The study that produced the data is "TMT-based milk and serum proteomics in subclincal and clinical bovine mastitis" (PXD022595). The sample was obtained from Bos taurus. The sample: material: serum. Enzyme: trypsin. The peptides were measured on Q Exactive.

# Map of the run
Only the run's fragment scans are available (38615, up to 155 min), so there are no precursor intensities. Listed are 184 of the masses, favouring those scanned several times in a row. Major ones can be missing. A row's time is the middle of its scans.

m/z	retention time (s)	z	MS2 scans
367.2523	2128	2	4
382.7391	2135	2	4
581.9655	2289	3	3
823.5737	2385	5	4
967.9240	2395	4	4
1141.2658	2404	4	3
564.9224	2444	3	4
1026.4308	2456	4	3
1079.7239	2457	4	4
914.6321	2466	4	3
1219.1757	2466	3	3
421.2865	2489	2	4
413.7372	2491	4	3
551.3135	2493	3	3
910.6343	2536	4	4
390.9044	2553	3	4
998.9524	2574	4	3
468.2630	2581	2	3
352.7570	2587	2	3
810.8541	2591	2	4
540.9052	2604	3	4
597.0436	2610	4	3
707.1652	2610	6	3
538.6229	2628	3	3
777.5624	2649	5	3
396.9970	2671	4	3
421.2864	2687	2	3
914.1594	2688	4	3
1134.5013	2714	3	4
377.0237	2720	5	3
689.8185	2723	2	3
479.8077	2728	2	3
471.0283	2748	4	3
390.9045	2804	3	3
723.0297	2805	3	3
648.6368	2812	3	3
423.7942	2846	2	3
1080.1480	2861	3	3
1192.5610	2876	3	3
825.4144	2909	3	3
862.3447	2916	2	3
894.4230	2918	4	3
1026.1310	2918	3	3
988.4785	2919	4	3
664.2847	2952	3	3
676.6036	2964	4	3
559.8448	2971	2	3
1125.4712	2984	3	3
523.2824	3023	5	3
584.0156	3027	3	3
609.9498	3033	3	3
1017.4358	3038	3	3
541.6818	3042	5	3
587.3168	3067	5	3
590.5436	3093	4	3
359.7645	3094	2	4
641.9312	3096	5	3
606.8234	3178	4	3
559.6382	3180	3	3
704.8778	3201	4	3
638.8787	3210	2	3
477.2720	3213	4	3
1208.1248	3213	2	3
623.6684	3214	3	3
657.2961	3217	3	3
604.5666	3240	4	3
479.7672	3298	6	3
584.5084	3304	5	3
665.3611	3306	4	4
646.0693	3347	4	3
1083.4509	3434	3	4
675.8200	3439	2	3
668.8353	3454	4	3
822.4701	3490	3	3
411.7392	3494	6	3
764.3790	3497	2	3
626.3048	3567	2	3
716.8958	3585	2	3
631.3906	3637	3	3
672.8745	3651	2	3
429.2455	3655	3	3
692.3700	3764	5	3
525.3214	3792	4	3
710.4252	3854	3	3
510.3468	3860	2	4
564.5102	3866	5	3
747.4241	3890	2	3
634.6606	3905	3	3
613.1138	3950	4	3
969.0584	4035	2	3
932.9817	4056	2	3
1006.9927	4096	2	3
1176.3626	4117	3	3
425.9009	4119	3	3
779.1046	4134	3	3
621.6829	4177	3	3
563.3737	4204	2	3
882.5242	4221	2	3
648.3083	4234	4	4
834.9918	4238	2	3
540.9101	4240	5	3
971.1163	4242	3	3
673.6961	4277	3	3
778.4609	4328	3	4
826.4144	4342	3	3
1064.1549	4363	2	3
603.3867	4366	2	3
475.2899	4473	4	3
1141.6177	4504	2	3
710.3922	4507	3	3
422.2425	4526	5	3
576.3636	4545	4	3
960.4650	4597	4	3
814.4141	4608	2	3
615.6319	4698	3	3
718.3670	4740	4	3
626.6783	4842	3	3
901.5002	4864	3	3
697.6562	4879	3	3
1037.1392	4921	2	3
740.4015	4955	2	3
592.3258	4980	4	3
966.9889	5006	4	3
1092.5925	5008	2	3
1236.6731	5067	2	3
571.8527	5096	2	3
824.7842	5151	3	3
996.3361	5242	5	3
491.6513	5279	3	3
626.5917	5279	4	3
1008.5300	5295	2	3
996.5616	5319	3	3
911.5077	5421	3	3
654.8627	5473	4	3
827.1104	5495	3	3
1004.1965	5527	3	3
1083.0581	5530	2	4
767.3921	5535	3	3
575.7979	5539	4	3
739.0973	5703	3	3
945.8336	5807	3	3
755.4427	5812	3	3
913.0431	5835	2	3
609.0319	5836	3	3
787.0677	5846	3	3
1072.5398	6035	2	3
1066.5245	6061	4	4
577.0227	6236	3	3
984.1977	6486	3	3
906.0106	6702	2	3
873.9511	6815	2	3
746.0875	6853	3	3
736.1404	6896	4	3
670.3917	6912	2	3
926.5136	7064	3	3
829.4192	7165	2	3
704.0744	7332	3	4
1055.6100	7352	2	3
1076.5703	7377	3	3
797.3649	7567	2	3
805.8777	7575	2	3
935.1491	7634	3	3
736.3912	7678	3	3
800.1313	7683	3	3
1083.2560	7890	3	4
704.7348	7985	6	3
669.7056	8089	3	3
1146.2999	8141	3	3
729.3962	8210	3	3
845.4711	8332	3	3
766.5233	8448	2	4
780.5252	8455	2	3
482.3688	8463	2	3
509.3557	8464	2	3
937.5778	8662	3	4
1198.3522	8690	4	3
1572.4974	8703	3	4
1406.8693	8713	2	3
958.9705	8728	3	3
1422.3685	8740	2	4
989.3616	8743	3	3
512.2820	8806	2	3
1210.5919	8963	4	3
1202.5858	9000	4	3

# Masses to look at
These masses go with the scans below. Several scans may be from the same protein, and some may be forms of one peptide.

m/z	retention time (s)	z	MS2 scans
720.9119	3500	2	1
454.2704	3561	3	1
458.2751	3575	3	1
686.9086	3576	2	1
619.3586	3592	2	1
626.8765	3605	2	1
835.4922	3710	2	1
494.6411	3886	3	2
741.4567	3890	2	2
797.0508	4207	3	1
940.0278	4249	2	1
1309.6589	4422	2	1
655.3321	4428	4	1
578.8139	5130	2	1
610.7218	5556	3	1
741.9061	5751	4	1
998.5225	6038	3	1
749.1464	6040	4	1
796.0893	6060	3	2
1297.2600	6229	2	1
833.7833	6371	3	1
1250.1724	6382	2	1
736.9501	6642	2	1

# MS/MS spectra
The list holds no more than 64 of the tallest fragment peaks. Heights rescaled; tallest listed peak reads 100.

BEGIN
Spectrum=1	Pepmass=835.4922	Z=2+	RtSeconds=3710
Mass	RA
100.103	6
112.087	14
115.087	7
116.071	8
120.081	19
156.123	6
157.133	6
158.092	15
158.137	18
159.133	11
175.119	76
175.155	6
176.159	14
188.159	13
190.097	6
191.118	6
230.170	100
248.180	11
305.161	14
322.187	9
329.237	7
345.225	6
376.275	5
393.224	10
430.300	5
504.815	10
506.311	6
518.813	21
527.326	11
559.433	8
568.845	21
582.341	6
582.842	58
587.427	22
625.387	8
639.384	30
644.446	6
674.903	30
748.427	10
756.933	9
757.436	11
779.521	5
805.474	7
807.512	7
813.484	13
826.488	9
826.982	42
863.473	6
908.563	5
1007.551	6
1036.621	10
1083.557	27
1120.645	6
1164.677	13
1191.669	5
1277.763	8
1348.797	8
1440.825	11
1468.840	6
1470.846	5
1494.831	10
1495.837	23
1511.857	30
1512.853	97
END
Sequence: (tmt)-K(tmt)GYTQQLAFR (very strong, 99%)
Labelled peaks: Imm-R-17 (112.087), Imm-F (120.081), y1-17 (158.092), y1 (175.119), whole tag (230.170), y2-17 (305.161), y2 (322.187), y3 (393.224), y4 (506.311), b5^2 (518.813), a1 (559.433), b6^2 (582.842), b1 (587.427), b7^2 (639.384), b2 (644.446), b8^2 (674.903), a3 (779.521), b3 (807.512), precursor-18^2 (826.488), precursor-17^2 (826.982), y7 (863.473), b4 (908.563), b5 (1036.621), y9 (1083.557), b6 (1164.677), b7 (1277.763), b8 (1348.797)

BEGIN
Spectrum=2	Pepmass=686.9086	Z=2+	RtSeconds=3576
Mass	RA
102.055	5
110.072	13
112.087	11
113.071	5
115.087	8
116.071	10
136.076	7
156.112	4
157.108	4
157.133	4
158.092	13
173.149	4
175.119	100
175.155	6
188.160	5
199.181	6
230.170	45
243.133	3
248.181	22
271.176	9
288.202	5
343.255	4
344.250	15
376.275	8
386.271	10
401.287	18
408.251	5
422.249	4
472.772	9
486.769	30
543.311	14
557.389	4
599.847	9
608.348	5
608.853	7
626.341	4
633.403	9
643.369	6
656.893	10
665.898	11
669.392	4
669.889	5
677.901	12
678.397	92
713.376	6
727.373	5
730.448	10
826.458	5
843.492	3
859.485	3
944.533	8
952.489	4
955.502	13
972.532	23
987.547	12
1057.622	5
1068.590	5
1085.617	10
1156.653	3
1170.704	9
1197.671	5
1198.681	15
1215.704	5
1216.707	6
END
Sequence: (tmt)-RQESLELIR (very strong, 99%)
Labelled peaks: Imm-E (102.055), Imm-R-17 (112.087), y1-18 (157.108), y1-17 (158.092), y1 (175.119), whole tag (230.170), int(LE) (243.133), y2-17 (271.176), y2 (288.202), b1 (386.271), y3 (401.287), b5^2 (422.249), b6^2 (486.769), b7^2 (543.311), b8^2 (599.847), b3-17 (626.341), b3 (643.369), precursor-18^2 (677.901), precursor-17^2 (678.397), b4-17 (713.376), y6 (730.448), b5-17 (826.458), b5 (843.492), y7 (859.485), a6 (944.533), b6-17 (955.502), b6 (972.532), y8 (987.547), a7 (1057.622), b7-17 (1068.590), b7 (1085.617)

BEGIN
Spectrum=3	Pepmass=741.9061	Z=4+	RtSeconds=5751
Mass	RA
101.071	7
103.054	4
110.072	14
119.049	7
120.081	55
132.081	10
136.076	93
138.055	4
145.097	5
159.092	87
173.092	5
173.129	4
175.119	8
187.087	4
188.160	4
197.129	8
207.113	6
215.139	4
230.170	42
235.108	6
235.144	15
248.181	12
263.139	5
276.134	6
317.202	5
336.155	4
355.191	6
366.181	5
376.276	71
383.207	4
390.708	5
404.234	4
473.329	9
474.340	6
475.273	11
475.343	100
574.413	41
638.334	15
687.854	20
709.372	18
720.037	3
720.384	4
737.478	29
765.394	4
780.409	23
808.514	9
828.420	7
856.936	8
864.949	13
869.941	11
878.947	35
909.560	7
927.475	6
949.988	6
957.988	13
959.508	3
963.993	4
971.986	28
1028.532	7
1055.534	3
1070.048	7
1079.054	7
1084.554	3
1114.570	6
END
Sequence: (tmt)-SSAYAAFQYRPPSTWLTAYVVK(tmt) (very strong, 99%)
Labelled peaks: Imm-Q (101.071), Imm-F (120.081), Imm-Y (136.076), int(TA-28) (145.097), Imm-W (159.092), int(TA) (173.092), int(LT-18) (197.129), int(AY-28) (207.113), int(LT) (215.139), whole tag (230.170), int(AY) (235.108), int(YV-28) (235.144), int(YV) (263.139), int(FQ) (276.134), b1 (317.202), int(TAY) (336.155), y1 (376.276), b2 (404.234), b3 (475.273), y2 (475.343), y3 (574.413), b4 (638.334), b10^2 (687.854), b5 (709.372), y4 (737.478), b6 (780.409), y5 (808.514), b13^2 (828.420), b14-18^2 (869.941), b14^2 (878.947), y6 (909.560), b7 (927.475), b15^2 (971.986), b16^2 (1028.532), b8 (1055.534), b17-18^2 (1070.048), b17^2 (1079.054), b18^2 (1114.570)

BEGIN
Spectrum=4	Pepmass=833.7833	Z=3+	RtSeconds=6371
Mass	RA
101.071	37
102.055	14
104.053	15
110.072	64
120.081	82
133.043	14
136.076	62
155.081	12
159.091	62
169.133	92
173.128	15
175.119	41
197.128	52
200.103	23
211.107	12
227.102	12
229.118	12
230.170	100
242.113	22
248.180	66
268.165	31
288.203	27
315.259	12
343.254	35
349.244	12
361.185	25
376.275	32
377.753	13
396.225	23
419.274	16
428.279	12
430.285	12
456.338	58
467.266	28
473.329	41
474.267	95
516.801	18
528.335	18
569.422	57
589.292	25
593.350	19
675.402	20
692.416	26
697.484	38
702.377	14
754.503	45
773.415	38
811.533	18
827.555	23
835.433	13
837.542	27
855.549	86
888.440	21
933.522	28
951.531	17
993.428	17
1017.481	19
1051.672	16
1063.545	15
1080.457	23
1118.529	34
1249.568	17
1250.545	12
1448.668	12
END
Sequence: (tmt)-ILLQGTPVAQMTEDAIDGERL (very strong, 99%)
Labelled peaks: Imm-Q (101.071), Imm-E (102.055), Imm-M (104.053), whole tag (230.170), int(PVA) (268.165), y2 (288.203), a1 (315.259), b1 (343.254), int(PVAQ) (396.225), b2 (456.338), y4 (474.267), b3 (569.422), y5 (589.292), b4 (697.484), y6 (702.377), b5 (754.503), y7 (773.415), a6 (827.555), b6-18 (837.542), b6 (855.549), y8 (888.440), y9 (1017.481), b8 (1051.672), y10 (1118.529), y11 (1249.568), y13 (1448.668)

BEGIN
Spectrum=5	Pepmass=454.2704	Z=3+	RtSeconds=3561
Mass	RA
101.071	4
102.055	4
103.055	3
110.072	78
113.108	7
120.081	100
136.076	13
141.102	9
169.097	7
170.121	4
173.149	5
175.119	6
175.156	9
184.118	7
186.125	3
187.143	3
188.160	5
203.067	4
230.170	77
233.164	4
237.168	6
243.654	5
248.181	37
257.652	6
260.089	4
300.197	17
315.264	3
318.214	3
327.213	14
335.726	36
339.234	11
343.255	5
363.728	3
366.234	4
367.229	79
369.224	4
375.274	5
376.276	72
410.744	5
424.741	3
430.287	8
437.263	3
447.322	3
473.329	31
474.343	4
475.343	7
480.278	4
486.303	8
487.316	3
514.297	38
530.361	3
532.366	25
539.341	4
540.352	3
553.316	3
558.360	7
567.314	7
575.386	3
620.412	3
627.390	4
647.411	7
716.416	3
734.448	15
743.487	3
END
Sequence: (tmt)-HFISDGVK(tmt) (very strong, 98%)
Labelled peaks: Imm-H (110.072), Imm-F (120.081), b1^2 (184.118), int(SD) (203.067), whole tag (230.170), b2^2 (257.652), int(SDG) (260.089), a1 (339.234), b1 (367.229), y1 (376.276), y2 (475.343), a2 (486.303), b2 (514.297), y3 (532.366), y5-18 (716.416)

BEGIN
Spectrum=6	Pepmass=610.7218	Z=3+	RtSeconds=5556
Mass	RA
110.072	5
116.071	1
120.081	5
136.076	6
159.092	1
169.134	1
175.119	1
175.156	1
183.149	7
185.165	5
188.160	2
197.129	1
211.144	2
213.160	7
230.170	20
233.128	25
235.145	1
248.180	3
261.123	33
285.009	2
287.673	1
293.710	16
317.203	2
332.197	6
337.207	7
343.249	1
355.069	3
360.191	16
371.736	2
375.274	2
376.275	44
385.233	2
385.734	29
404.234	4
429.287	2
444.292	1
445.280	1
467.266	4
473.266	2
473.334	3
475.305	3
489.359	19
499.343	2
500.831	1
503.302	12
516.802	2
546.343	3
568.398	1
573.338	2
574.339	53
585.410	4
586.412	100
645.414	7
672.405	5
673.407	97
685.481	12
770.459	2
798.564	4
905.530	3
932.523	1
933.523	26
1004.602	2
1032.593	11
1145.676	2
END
Sequence: (tmt)-SSVAVPYVIVPLK(tmt) (very strong, 99%)
Labelled peaks: Imm-Y (136.076), int(VP-28) (169.134), int(PL-28) (183.149), int(VI-28) (185.165), int(VP) (197.129), int(PL) (211.144), int(VI) (213.160), whole tag (230.170), int(PY-28) (233.128), int(PY) (261.123), y3^2 (293.710), b1 (317.203), int(VPY) (360.191), y1 (376.275), b2 (404.234), a3 (475.305), y2 (489.359), b3 (503.302), a4 (546.343), y3-18 (568.398), b4 (574.339), y3 (586.412), a5 (645.414), b5 (673.407), y4 (685.481), b6 (770.459), y5 (798.564), a7 (905.530), b7 (933.523), a8 (1004.602), b8 (1032.593), b9 (1145.676)

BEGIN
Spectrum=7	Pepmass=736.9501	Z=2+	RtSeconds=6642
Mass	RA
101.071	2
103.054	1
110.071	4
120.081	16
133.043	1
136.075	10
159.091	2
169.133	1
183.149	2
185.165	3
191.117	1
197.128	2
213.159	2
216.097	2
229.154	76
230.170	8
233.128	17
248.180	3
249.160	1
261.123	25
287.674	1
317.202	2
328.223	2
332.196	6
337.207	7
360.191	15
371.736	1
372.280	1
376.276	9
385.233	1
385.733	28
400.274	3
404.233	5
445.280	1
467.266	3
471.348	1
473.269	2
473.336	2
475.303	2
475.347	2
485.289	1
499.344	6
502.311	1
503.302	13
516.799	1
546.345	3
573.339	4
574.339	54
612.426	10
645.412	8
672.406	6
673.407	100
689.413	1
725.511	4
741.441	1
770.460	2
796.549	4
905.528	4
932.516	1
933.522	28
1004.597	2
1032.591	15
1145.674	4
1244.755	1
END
Against scan 6, this peptide measures about 357.26 Da lighter. Shared peaks include that scan's b2, b3, b4, b5, b6, b7, b8 and b9. Shifted by that mass: scan 6's y3 to 229.154 (y2 here), y4 to 328.223 (y3 here).
Sequence: (tmt)-SSVAVPYVIVPL (very strong, 99%)
Labelled peaks: Imm-Y (136.075), int(VP-28) (169.133), int(VI-28) (185.165), int(VP) (197.128), int(VI) (213.159), y2 (229.154), whole tag (230.170), int(PY-28) (233.128), int(PY) (261.123), b1 (317.202), y3 (328.223), int(VPY) (360.191), b2 (404.233), a3 (475.303), b3-18 (485.289), b3 (503.302), a4 (546.345), b4 (574.339), a5 (645.412), b5 (673.407), b6 (770.460), a7 (905.528), b7 (933.522), a8 (1004.597), b8 (1032.591), b9 (1145.674)

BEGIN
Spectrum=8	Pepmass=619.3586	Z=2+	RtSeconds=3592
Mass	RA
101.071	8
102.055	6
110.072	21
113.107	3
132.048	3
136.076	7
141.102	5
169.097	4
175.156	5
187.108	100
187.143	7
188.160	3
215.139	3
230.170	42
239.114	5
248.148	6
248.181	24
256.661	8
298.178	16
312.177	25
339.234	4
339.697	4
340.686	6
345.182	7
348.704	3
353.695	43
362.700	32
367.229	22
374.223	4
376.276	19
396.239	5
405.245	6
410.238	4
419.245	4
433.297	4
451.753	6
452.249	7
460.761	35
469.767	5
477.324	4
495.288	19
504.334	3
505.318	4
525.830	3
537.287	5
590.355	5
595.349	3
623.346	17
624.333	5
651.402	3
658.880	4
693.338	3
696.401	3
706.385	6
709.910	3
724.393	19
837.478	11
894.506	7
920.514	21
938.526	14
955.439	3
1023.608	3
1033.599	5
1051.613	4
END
Sequence: (tmt)-HQQTITIPA (very strong, 99%)
Labelled peaks: Imm-Q (101.071), Imm-H (110.072), y2-18 (169.097), y2 (187.108), int(TI-28) (187.143), int(TI) (215.139), whole tag (230.170), a1 (339.234), b4-18^2 (353.695), b4^2 (362.700), b1 (367.229), b5-18^2 (410.238), b5^2 (419.245), b6-18^2 (460.761), b6^2 (469.767), b2 (495.288), a3 (595.349), b3 (623.346), a4 (696.401), b4-18 (706.385), b4 (724.393), b5 (837.478), b6-18 (920.514), b6 (938.526), a7 (1023.608), b7-18 (1033.599), b7 (1051.613)

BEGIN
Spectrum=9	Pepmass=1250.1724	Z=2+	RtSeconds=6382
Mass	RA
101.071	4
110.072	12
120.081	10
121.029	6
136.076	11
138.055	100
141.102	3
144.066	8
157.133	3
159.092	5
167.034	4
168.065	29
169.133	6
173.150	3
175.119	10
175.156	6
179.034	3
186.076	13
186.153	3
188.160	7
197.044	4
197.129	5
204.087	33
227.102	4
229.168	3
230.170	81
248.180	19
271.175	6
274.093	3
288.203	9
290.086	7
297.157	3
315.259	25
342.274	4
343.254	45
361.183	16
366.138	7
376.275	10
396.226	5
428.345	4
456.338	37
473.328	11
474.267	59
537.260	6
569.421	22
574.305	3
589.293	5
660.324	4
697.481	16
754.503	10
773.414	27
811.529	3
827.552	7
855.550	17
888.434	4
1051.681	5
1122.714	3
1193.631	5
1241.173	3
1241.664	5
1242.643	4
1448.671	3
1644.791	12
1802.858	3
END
Same neutral mass as scan 4, in a different charge state and at about the same time. The peaks in common include scan 4's b5, b6, y2, y4, y5, y7, y8 and y13.
Sequence: (tmt)-ILLQGTPVAQMTEDAIDGERL (very strong, 99%)
Labelled peaks: Imm-Q (101.071), whole tag (230.170), y2-17 (271.175), y2 (288.203), a1 (315.259), b1 (343.254), int(PVAQ) (396.226), a2 (428.345), b2 (456.338), y4 (474.267), b3 (569.421), y5 (589.293), b4 (697.481), b5 (754.503), y7 (773.414), a6 (827.552), b6 (855.550), y8 (888.434), b9 (1122.714), precursor-18^2 (1241.173), precursor-17^2 (1241.664), y13 (1448.671), y15 (1644.791), y17 (1802.858)

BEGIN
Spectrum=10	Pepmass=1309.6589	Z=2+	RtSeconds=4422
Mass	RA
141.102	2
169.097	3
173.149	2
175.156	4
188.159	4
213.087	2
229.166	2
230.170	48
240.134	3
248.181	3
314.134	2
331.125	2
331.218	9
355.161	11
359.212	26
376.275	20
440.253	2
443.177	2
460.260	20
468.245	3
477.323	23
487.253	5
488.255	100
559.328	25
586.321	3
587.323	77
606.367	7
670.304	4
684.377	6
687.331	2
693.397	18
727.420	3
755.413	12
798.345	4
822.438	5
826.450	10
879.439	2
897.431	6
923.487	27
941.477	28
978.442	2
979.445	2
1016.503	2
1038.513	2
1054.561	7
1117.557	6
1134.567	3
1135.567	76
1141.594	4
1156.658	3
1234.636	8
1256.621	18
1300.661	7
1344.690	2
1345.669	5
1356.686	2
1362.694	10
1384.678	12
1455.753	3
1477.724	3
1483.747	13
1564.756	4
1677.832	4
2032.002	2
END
Sequence: (tmt)-EEVPAADLSDQVPDTESETK(tmt) (very strong, 99%)
Labelled peaks: int(PA-28) (141.102), int(PA) (169.097), int(PD) (213.087), whole tag (230.170), int(PAA) (240.134), int(PDT) (314.134), int(SDQ) (331.125), a1 (331.218), int(PAAD) (355.161), b1 (359.212), y1 (376.275), int(PDTE) (443.177), a2 (460.260), int(PAADL) (468.245), y2 (477.323), b2 (488.255), a3 (559.328), b3 (587.323), y3 (606.367), b4 (684.377), y4 (693.397), a5 (727.420), b5 (755.413), y5 (822.438), b6 (826.450), y6 (923.487), b7 (941.477), y17^2 (1016.503), y7 (1038.513), b8 (1054.561), y8-18 (1117.557), y8 (1135.567), b9 (1141.594), y9 (1234.636), b10 (1256.621), precursor-18^2 (1300.661), y10-18 (1344.690), y10-17 (1345.669), a11 (1356.686), y10 (1362.694), b11 (1384.678), a12 (1455.753), y11 (1477.724), b12 (1483.747), y12 (1564.756), y13 (1677.832), y17 (2032.002)

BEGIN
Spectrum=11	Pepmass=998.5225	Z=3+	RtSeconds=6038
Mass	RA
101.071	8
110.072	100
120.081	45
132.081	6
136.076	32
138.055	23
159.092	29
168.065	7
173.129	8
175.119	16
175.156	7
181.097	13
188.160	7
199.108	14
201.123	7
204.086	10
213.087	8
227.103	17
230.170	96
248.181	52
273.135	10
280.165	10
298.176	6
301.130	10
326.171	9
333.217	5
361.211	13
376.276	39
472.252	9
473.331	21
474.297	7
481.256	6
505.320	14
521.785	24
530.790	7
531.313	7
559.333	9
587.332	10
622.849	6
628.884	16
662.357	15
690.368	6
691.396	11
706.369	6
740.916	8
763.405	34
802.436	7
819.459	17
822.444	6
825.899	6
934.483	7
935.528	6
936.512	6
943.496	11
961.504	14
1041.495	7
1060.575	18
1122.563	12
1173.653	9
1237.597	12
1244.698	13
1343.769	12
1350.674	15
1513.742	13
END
Sequence: (tmt)-MIGMTPTVIAVHYLDSTDQWEK(tmt) (very strong, 99%)
Labelled peaks: Imm-Q (101.071), Imm-H (110.072), Imm-Y (136.076), Imm-W (159.092), int(TV-28) (173.129), int(TP-18) (181.097), int(TP) (199.108), int(TV) (201.123), whole tag (230.170), int(HY-28) (273.135), int(PTV-18) (280.165), int(PTV) (298.176), int(HY) (301.130), a1 (333.217), b1 (361.211), y1 (376.276), b2 (474.297), y2 (505.320), b3 (531.313), b4 (662.357), y3 (691.396), b12^2 (740.916), b5 (763.405), y4-17 (802.436), y4 (819.459), b13^2 (822.444), y11^2 (825.899), y5 (934.483), b15^2 (936.512), b7-18 (943.496), b7 (961.504), b8 (1060.575), y7 (1122.563), b9 (1173.653), y8 (1237.597), b10 (1244.698), b11 (1343.769), y9 (1350.674), y10 (1513.742)

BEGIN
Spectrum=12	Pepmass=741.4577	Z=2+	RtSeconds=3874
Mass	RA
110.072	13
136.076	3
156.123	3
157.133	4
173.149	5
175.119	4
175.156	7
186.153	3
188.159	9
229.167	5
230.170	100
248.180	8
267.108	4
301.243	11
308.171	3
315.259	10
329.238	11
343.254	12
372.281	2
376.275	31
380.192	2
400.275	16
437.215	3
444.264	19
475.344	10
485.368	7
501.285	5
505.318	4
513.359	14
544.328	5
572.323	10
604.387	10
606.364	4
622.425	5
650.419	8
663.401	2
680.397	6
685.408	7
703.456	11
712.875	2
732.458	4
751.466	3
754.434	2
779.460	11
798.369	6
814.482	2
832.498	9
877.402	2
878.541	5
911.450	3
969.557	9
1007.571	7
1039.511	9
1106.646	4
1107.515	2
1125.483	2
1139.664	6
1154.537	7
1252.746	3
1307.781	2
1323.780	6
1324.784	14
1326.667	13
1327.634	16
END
Sequence: (tmt)-IGLHEVEVK(tmt) (very strong, 99%)
Labelled peaks: Imm-H (110.072), whole tag (230.170), int(GLH) (308.171), a1 (315.259), b1 (343.254), a2 (372.281), y1 (376.275), int(LHE) (380.192), b2 (400.275), int(GLHE) (437.215), y2 (475.344), a3 (485.368), b3 (513.359), y3 (604.387), a4 (622.425), b4 (650.419), y4 (703.456), precursor-18^2 (732.458), a5 (751.466), b5 (779.460), y5-18 (814.482), y5 (832.498), y6 (969.557), b7 (1007.571), b8 (1106.646), y8 (1139.664)

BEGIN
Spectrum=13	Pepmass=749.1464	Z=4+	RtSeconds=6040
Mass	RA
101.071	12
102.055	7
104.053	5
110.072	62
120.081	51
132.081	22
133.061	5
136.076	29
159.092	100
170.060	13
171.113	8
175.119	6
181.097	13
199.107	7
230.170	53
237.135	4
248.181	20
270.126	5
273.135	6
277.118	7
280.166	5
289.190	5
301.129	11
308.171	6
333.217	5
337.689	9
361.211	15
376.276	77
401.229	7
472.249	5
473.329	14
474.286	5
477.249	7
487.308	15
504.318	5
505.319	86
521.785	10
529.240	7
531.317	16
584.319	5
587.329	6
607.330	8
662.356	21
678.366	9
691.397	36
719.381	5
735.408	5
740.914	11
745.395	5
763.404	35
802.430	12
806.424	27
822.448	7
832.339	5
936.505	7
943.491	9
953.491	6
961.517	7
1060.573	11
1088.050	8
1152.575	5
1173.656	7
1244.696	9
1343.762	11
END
Same neutral mass as scan 11, at another charge and at about the same time. Recurring here: scan 11's b10, b11, b12^2, b13^2, b15^2, y1, y2 and y3.
Sequence: (tmt)-MIGMTPTVIAVHYLDSTDQWEK(tmt) (very strong, 99%)
Labelled peaks: Imm-Q (101.071), Imm-E (102.055), Imm-M (104.053), Imm-H (110.072), Imm-Y (136.076), Imm-W (159.092), int(IG) (171.113), int(TP-18) (181.097), int(TP) (199.107), whole tag (230.170), int(VH) (237.135), int(HY-28) (273.135), int(HY) (301.129), int(AVH) (308.171), a1 (333.217), y3-17^2 (337.689), b1 (361.211), y1 (376.276), y4-18^2 (401.229), y2-18 (487.308), y2 (505.319), int(HYLD) (529.240), b3 (531.317), b4 (662.356), y3 (691.397), a5 (735.408), b12^2 (740.914), b5-18 (745.395), b5 (763.404), y4-17 (802.430), b13^2 (822.448), b15^2 (936.505), b7-18 (943.491), b8 (1060.573), b18^2 (1088.050), b9 (1173.656), b10 (1244.696), b11 (1343.762)

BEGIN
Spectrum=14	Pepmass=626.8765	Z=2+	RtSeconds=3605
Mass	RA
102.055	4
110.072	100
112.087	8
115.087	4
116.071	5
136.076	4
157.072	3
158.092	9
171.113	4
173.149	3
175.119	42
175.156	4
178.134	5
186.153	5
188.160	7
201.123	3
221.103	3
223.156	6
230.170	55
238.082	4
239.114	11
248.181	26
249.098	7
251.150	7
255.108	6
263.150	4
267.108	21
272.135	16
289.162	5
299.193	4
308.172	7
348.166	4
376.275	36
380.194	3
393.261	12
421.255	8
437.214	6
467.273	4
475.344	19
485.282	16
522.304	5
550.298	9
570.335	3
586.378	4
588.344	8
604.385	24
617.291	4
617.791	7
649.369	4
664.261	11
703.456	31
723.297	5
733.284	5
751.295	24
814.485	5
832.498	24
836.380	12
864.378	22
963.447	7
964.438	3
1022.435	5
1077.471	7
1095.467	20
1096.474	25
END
Compared with scan 12, the neutral mass is about 229.16 Da lighter. Shared peaks include scan 12's y1, y2, y3, y4 and y5. Shifted by that mass: that scan's b2 to 171.113, b4 to 421.255, b5 to 550.298.
Sequence: IGLHEVEVK(tmt) (very strong, 99%)
Labelled peaks: Imm-E (102.055), Imm-H (110.072), b2 (171.113), whole tag (230.170), int(GLH) (308.172), y1 (376.275), int(LHE) (380.194), a4 (393.261), b4 (421.255), int(GLHE) (437.214), y2 (475.344), y6^2 (485.282), a5 (522.304), b5 (550.298), y8^2 (570.335), y3-18 (586.378), y3 (604.385), b6 (649.369), y4 (703.456), y5-18 (814.485), y5 (832.498)

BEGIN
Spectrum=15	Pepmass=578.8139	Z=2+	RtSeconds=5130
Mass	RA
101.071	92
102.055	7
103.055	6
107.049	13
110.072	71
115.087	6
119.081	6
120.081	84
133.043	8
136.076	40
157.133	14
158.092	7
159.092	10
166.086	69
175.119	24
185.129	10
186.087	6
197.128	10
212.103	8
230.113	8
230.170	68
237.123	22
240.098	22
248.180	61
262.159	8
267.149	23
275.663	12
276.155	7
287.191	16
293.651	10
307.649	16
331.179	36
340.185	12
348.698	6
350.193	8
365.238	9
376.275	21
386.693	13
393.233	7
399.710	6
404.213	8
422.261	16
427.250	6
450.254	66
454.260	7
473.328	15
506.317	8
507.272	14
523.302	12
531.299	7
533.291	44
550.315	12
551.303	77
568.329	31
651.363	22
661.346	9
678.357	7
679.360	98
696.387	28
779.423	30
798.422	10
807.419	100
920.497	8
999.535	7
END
Sequence: (tmt)-GYTQQLAF (very strong, 99%)
Labelled peaks: Imm-Q (101.071), Imm-F (120.081), Imm-Y (136.076), int(LA-28) (157.133), y1 (166.086), int(LA) (185.129), int(TQ-18) (212.103), int(TQ) (230.113), whole tag (230.170), y2 (237.123), b1 (287.191), a2 (422.261), b2 (450.254), a3 (523.302), b3-18 (533.291), b3 (551.303), a4 (651.363), b4-18 (661.346), b4 (679.360), a5 (779.423), b5 (807.419), b6 (920.497)

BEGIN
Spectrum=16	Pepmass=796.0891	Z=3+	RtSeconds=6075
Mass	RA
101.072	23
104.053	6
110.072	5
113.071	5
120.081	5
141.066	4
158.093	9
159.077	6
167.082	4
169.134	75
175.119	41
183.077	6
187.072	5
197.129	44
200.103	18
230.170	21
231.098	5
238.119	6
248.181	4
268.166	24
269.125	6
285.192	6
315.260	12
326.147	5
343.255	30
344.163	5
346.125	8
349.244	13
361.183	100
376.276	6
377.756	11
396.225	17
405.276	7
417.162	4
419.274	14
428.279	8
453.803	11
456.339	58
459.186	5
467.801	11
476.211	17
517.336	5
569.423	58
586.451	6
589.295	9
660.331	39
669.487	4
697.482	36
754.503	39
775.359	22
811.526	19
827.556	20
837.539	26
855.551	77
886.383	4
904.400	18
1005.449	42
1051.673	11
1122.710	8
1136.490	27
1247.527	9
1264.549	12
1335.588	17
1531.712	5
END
Compared with scan 4, the neutral mass is about 113.08 Da lighter. Recurring here: scan 4's b1, b2, b3, b4, b5, b6 and b8. Moved by the same mass: that scan's y2 to 175.119 (y1 here), y4 to 361.183 (y3 here), y5 to 476.211 (y4 here), y6 to 589.295 (y5 here), y7 to 660.331 (y6 here).
Sequence: (tmt)-ILLQGTPVAQMTEDAIDGER (very strong, 99%)
Labelled peaks: Imm-Q (101.072), Imm-M (104.053), int(GT-18) (141.066), y1-17 (158.093), int(GT) (159.077), int(PV-28) (169.134), y1 (175.119), int(DA) (187.072), int(PV) (197.129), int(AQ) (200.103), whole tag (230.170), int(TE) (231.098), int(PVA) (268.166), a1 (315.260), b1 (343.255), int(TED) (346.125), y3 (361.183), int(PVAQ) (396.225), int(TEDA) (417.162), b2 (456.339), y4-17 (459.186), y4 (476.211), b3 (569.423), y5 (589.295), y6 (660.331), a4 (669.487), b4 (697.482), b5 (754.503), y7 (775.359), a6 (827.556), b6-18 (837.539), b6 (855.551), y8-18 (886.383), y8 (904.400), y9 (1005.449), b8 (1051.673), b9 (1122.710), y10 (1136.490), y11-17 (1247.527), y11 (1264.549), y12 (1335.588), y14 (1531.712)

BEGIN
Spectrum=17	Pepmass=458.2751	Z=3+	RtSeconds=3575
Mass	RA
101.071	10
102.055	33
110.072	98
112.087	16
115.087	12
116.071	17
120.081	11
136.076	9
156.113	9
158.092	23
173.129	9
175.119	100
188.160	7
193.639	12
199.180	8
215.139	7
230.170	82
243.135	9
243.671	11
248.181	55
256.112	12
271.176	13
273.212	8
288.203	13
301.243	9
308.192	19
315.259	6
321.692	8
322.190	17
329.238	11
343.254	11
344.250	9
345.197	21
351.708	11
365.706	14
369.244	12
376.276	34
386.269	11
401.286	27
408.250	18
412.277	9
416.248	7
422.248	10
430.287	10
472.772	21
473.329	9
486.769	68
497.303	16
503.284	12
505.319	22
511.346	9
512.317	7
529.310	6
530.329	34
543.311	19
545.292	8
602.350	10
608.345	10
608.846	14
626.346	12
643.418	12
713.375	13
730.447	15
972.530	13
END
The same neutral mass as scan 2, in a different charge state and at about the same time. The peaks in common include that scan's b5^2, b6, b6^2, b7^2, y1, y2, y3 and y6.
Sequence: (tmt)-RQESLELIR (very strong, 99%)
Labelled peaks: Imm-Q (101.071), Imm-E (102.055), Imm-R-17 (112.087), y1-17 (158.092), y1 (175.119), b1^2 (193.639), whole tag (230.170), y2-17 (271.176), y2 (288.203), b3^2 (322.190), b4^2 (365.706), b1 (386.269), y3 (401.286), b5^2 (422.248), b6^2 (486.769), b2-17 (497.303), y4-18 (512.317), y4 (530.329), b7^2 (543.311), b3-17 (626.346), y5 (643.418), b4-17 (713.375), y6 (730.447), b6 (972.530)

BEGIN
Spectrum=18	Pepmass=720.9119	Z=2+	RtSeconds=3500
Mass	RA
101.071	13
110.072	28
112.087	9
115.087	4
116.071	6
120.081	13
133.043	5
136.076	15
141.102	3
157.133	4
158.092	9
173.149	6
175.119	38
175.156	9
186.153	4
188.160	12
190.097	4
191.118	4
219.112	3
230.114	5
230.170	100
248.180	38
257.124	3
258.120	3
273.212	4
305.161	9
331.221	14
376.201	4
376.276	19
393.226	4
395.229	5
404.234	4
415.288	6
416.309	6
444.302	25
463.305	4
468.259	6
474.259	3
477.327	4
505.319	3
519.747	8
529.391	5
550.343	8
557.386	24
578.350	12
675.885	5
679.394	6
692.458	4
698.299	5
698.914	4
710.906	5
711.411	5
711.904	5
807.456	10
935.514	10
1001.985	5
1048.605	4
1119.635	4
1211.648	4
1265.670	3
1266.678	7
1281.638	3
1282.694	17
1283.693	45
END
Relative to scan 1, the neutral mass is about 229.16 Da lighter. The peaks in common include scan 1's y1 and y3. Moved by the same mass, divided by the ion's charge: that scan's b2 to 415.288, b3 to 578.350, b4 to 679.394, b5 to 807.456, b5^2 to 404.234.
Sequence: (tmt)-KGYTQQLAFR (weak, 60%); else K(tmt)GYTQQLAFR (very weak, 25%); else another sequence or form (very weak, 15%)
The site of the modification is ambiguous.
Labelled peaks for the leading candidate: Imm-Q (101.071), Imm-R-17 (112.087), Imm-F (120.081), Imm-Y (136.076), y1-17 (158.092), y1 (175.119), whole tag (230.170), y2-17 (305.161), y3-17 (376.201), y3 (393.226), b5-18^2 (395.229), b5^2 (404.234), b2 (415.288), b6^2 (468.259), b3 (578.350), b4 (679.394), precursor-18^2 (711.904), b5 (807.456), b6 (935.514), b7 (1048.605), b8 (1119.635)

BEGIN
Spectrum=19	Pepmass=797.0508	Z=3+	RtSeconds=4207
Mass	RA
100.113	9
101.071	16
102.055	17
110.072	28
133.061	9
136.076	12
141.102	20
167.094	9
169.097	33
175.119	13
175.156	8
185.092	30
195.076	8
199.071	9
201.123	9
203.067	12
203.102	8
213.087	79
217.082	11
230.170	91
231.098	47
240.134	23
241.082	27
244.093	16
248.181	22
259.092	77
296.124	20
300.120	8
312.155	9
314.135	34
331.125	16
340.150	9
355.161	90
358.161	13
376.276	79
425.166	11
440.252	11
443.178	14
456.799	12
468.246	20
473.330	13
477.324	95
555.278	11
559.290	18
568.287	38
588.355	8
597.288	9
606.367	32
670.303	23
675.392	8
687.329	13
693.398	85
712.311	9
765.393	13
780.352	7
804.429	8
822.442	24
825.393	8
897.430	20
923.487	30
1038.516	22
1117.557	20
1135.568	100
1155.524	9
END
Relative to scan 10, this peptide measures about 229.17 Da lighter. Shared peaks include scan 10's y1, y2, y3, y4, y5, y6, y7 and y8. Shifted by that mass: scan 10's b6 to 597.288, b7 to 712.311, b8 to 825.393, b11 to 1155.524.
Sequence: EEVPAADLSDQVPDTESETK(tmt) (very strong, 99%)
Labelled peaks: Imm-Q (101.071), a1 (102.055), int(PA-28) (141.102), int(PA) (169.097), int(PD-28) (185.092), int(DT-18) (199.071), int(LS) (201.123), int(SD) (203.067), int(PD) (213.087), int(DT) (217.082), whole tag (230.170), a2 (231.098), int(PAA) (240.134), b2-18 (241.082), int(DQ) (244.093), b2 (259.092), int(PDT-18) (296.124), int(VPD) (312.155), int(PDT) (314.135), int(SDQ) (331.125), b3-18 (340.150), int(PAAD) (355.161), b3 (358.161), y1 (376.276), int(PDTE) (443.178), int(PAADL) (468.246), y2 (477.324), int(PAADLS) (555.278), y8^2 (568.287), y3-18 (588.355), b6 (597.288), y3 (606.367), y4-18 (675.392), y4 (693.398), b7 (712.311), y5-18 (804.429), y5 (822.442), b8 (825.393), y6 (923.487), y7 (1038.516), y8-18 (1117.557), y8 (1135.568), b11 (1155.524)

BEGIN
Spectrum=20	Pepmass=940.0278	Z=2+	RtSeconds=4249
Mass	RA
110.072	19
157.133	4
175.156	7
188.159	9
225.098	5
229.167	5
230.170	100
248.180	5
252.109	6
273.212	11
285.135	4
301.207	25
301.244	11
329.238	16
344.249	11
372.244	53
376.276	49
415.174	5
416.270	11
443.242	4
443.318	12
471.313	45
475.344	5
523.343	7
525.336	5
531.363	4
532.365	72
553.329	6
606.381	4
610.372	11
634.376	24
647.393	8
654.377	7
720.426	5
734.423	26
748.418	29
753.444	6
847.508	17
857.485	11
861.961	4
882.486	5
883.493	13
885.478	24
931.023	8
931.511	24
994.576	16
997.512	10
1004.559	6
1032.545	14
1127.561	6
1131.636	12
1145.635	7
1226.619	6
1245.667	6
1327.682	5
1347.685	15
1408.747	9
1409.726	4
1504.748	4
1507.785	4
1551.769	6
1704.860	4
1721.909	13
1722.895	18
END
Relative to scan 5, this peptide measures about 518.25 Da heavier. Shared peaks include scan 5's y1, y2 and y3. Moved by the same mass, divided by the ion's charge: scan 5's b1 to 885.478 (b6 here), b1^2 to 443.242 (b6^2 here), b2 to 1032.545 (b7 here).
Sequence: (tmt)-AAVYNHFISDGVK(tmt) (very strong, 99%)
Labelled peaks: Imm-H (110.072), whole tag (230.170), int(NH) (252.109), a1 (273.212), int(HF) (285.135), b1 (301.207), a2 (344.249), b2 (372.244), y1 (376.276), int(YNH) (415.174), b6^2 (443.242), a3 (443.318), b3 (471.313), y2 (475.344), y3 (532.365), a4 (606.381), b4 (634.376), y4 (647.393), a5 (720.426), y5 (734.423), b5 (748.418), y6 (847.508), a6 (857.485), b6 (885.478), precursor-18^2 (931.023), precursor-17^2 (931.511), y7 (994.576), b7 (1032.545), y8 (1131.636), b8 (1145.635), y9 (1245.667), b10 (1347.685), y10 (1408.747)
Likely interfering peptide: (tmt)-VSHTVEDC(cam)LSFK(tmt)/2 at m/z 940.50, with b2 (416.270), y2 (523.343), b3 (553.329), y3 (610.372), b4 (654.377), b5 (753.444), b6 (882.486), y5 (883.493), b7 (997.512), y7 (1127.561), y9 (1327.682), y11 (1551.769)

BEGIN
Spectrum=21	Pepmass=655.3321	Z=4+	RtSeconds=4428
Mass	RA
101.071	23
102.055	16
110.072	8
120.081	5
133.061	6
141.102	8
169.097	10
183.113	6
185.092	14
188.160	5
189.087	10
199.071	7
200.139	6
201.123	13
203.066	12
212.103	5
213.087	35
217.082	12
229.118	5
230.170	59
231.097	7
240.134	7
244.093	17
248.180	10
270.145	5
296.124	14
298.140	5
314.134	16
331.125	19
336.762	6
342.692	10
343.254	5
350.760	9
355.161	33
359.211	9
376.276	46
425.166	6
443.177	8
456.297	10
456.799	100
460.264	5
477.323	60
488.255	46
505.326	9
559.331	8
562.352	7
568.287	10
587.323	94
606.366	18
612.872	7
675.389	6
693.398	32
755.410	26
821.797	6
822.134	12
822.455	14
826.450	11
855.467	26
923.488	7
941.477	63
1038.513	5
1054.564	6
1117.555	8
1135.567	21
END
Same neutral mass as scan 10, in a different charge state and at about the same time. The peaks in common include that scan's b8, y1, y2, y3, y4, y6, y7 and y8.
Sequence: (tmt)-EEVPAADLSDQVPDTESETK(tmt) (very strong, 99%)
Labelled peaks: Imm-Q (101.071), Imm-E (102.055), int(PA-28) (141.102), int(PA) (169.097), int(LS-18) (183.113), int(PD-28) (185.092), int(DT-28) (189.087), int(DT-18) (199.071), int(LS) (201.123), int(SD) (203.066), int(PD) (213.087), int(DT) (217.082), int(EV) (229.118), whole tag (230.170), int(TE) (231.097), int(PAA) (240.134), int(DQ) (244.093), int(PDT-18) (296.124), int(PDT) (314.134), int(SDQ) (331.125), int(PAAD) (355.161), b1 (359.211), y1 (376.276), int(PDTE) (443.177), a2 (460.264), y2 (477.323), b2 (488.255), a3 (559.331), y8^2 (568.287), b3 (587.323), y3 (606.366), y4-18 (675.389), y4 (693.398), b5 (755.410), b6 (826.450), y6 (923.488), b7 (941.477), y7 (1038.513), b8 (1054.564), y8-18 (1117.555), y8 (1135.567)

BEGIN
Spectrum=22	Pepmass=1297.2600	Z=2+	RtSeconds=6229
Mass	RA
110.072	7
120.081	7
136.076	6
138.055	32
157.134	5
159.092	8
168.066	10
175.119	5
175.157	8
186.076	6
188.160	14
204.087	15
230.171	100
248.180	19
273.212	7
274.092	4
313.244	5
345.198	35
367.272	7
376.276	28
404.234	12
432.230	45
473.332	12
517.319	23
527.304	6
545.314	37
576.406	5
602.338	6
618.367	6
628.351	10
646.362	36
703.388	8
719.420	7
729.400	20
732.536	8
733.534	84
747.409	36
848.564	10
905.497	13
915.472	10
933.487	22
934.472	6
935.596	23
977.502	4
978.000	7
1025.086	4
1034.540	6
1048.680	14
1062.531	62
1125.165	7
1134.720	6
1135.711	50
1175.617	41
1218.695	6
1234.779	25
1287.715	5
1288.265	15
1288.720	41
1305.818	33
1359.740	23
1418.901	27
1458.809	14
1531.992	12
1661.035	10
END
Sequence: (tmt)-DSITTWEILAVSLSDK(tmt)K(tmt) (very strong, 99%)
Labelled peaks: Imm-W (159.092), whole tag (230.171), b1 (345.198), y1 (376.276), a2 (404.234), b2 (432.230), a3 (517.319), b3-18 (527.304), b3 (545.314), a4 (618.367), b4-18 (628.351), b4 (646.362), a5 (719.420), b5-18 (729.400), y2 (733.534), b5 (747.409), y3 (848.564), a6 (905.497), b6-18 (915.472), b6 (933.487), y4 (935.596), a7 (1034.540), y5 (1048.680), b7 (1062.531), y16^2 (1125.165), y6 (1135.711), b8 (1175.617), y7 (1234.779), precursor-18^2 (1288.265), y8 (1305.818), b10 (1359.740), y9 (1418.901), b11 (1458.809), y10 (1531.992), y11 (1661.035)

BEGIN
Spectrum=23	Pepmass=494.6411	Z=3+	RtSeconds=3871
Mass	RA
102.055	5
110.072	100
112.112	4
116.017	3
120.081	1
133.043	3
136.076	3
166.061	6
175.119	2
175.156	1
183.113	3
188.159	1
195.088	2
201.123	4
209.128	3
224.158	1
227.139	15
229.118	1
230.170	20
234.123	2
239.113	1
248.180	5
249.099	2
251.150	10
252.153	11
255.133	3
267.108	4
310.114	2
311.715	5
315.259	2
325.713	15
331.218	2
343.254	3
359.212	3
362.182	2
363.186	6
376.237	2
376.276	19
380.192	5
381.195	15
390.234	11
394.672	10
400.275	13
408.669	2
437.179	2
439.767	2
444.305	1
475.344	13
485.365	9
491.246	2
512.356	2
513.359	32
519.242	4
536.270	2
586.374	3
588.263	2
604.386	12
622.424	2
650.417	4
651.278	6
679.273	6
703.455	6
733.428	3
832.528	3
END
Same neutral mass as scan 12, in a different charge state and at about the same time. Recurring here: that scan's b1, b2, b3, b4, y1, y2, y3 and y4.
Sequence: (tmt)-IGLHEVEVK(tmt) (very strong, 99%)
Labelled peaks: Imm-E (102.055), Imm-H (110.072), int(EV-28) (201.123), int(EV) (229.118), whole tag (230.170), int(HE-28) (239.113), int(HE-18) (249.099), int(LH) (251.150), int(HE) (267.108), a1 (315.259), b4^2 (325.713), b1 (343.254), int(LHE-18) (362.182), y1 (376.276), int(LHE) (380.192), b5^2 (390.234), b2 (400.275), b6^2 (439.767), y2 (475.344), a3 (485.365), b3 (513.359), y3-18 (586.374), y3 (604.386), a4 (622.424), b4 (650.417), y4 (703.455)

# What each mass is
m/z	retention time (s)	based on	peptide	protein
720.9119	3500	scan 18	(tmt)-KGYTQQLAFR (site uncertain)	C3
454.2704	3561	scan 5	(tmt)-HFISDGVK(tmt)	C3
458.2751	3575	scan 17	(tmt)-RQESLELIR	C3
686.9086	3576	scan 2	(tmt)-RQESLELIR	C3
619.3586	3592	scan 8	(tmt)-HQQTITIPA	C3
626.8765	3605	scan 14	IGLHEVEVK(tmt)	C3
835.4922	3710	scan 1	(tmt)-K(tmt)GYTQQLAFR	C3
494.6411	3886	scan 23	(tmt)-IGLHEVEVK(tmt)	C3
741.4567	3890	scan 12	(tmt)-IGLHEVEVK(tmt)	C3
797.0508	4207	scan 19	EEVPAADLSDQVPDTESETK(tmt)	C3
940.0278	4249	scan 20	(tmt)-AAVYNHFISDGVK(tmt)	C3
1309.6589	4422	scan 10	(tmt)-EEVPAADLSDQVPDTESETK(tmt)	C3
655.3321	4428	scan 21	(tmt)-EEVPAADLSDQVPDTESETK(tmt)	C3
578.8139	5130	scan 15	(tmt)-GYTQQLAF	C3
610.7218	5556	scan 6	(tmt)-SSVAVPYVIVPLK(tmt)	C3
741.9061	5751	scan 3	(tmt)-SSAYAAFQYRPPSTWLTAYVVK(tmt)	C3
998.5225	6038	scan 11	(tmt)-MIGMTPTVIAVHYLDSTDQWEK(tmt)	C3
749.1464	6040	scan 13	(tmt)-MIGMTPTVIAVHYLDSTDQWEK(tmt)	C3
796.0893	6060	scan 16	(tmt)-ILLQGTPVAQMTEDAIDGER	C3
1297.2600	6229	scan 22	(tmt)-DSITTWEILAVSLSDK(tmt)K(tmt)	C3
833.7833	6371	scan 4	(tmt)-ILLQGTPVAQMTEDAIDGERL	C3
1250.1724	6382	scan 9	(tmt)-ILLQGTPVAQMTEDAIDGERL	C3
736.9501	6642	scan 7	(tmt)-SSVAVPYVIVPL	C3

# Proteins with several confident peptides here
- Scans 1, 2, 3, 4, 5, 6, 7, 8, 9, 10, 11, 12, 13, 14, 15, 16, 17, 18, 19, 20, 21, 22 and 23: 15 peptides of Complement C3 (C3, Q2UVX4). These scans cover residues 796-812, 881-889, 891-925, 959-999, 1014-1035, 1041-1059 and 1062-1083 of its 1661 residues.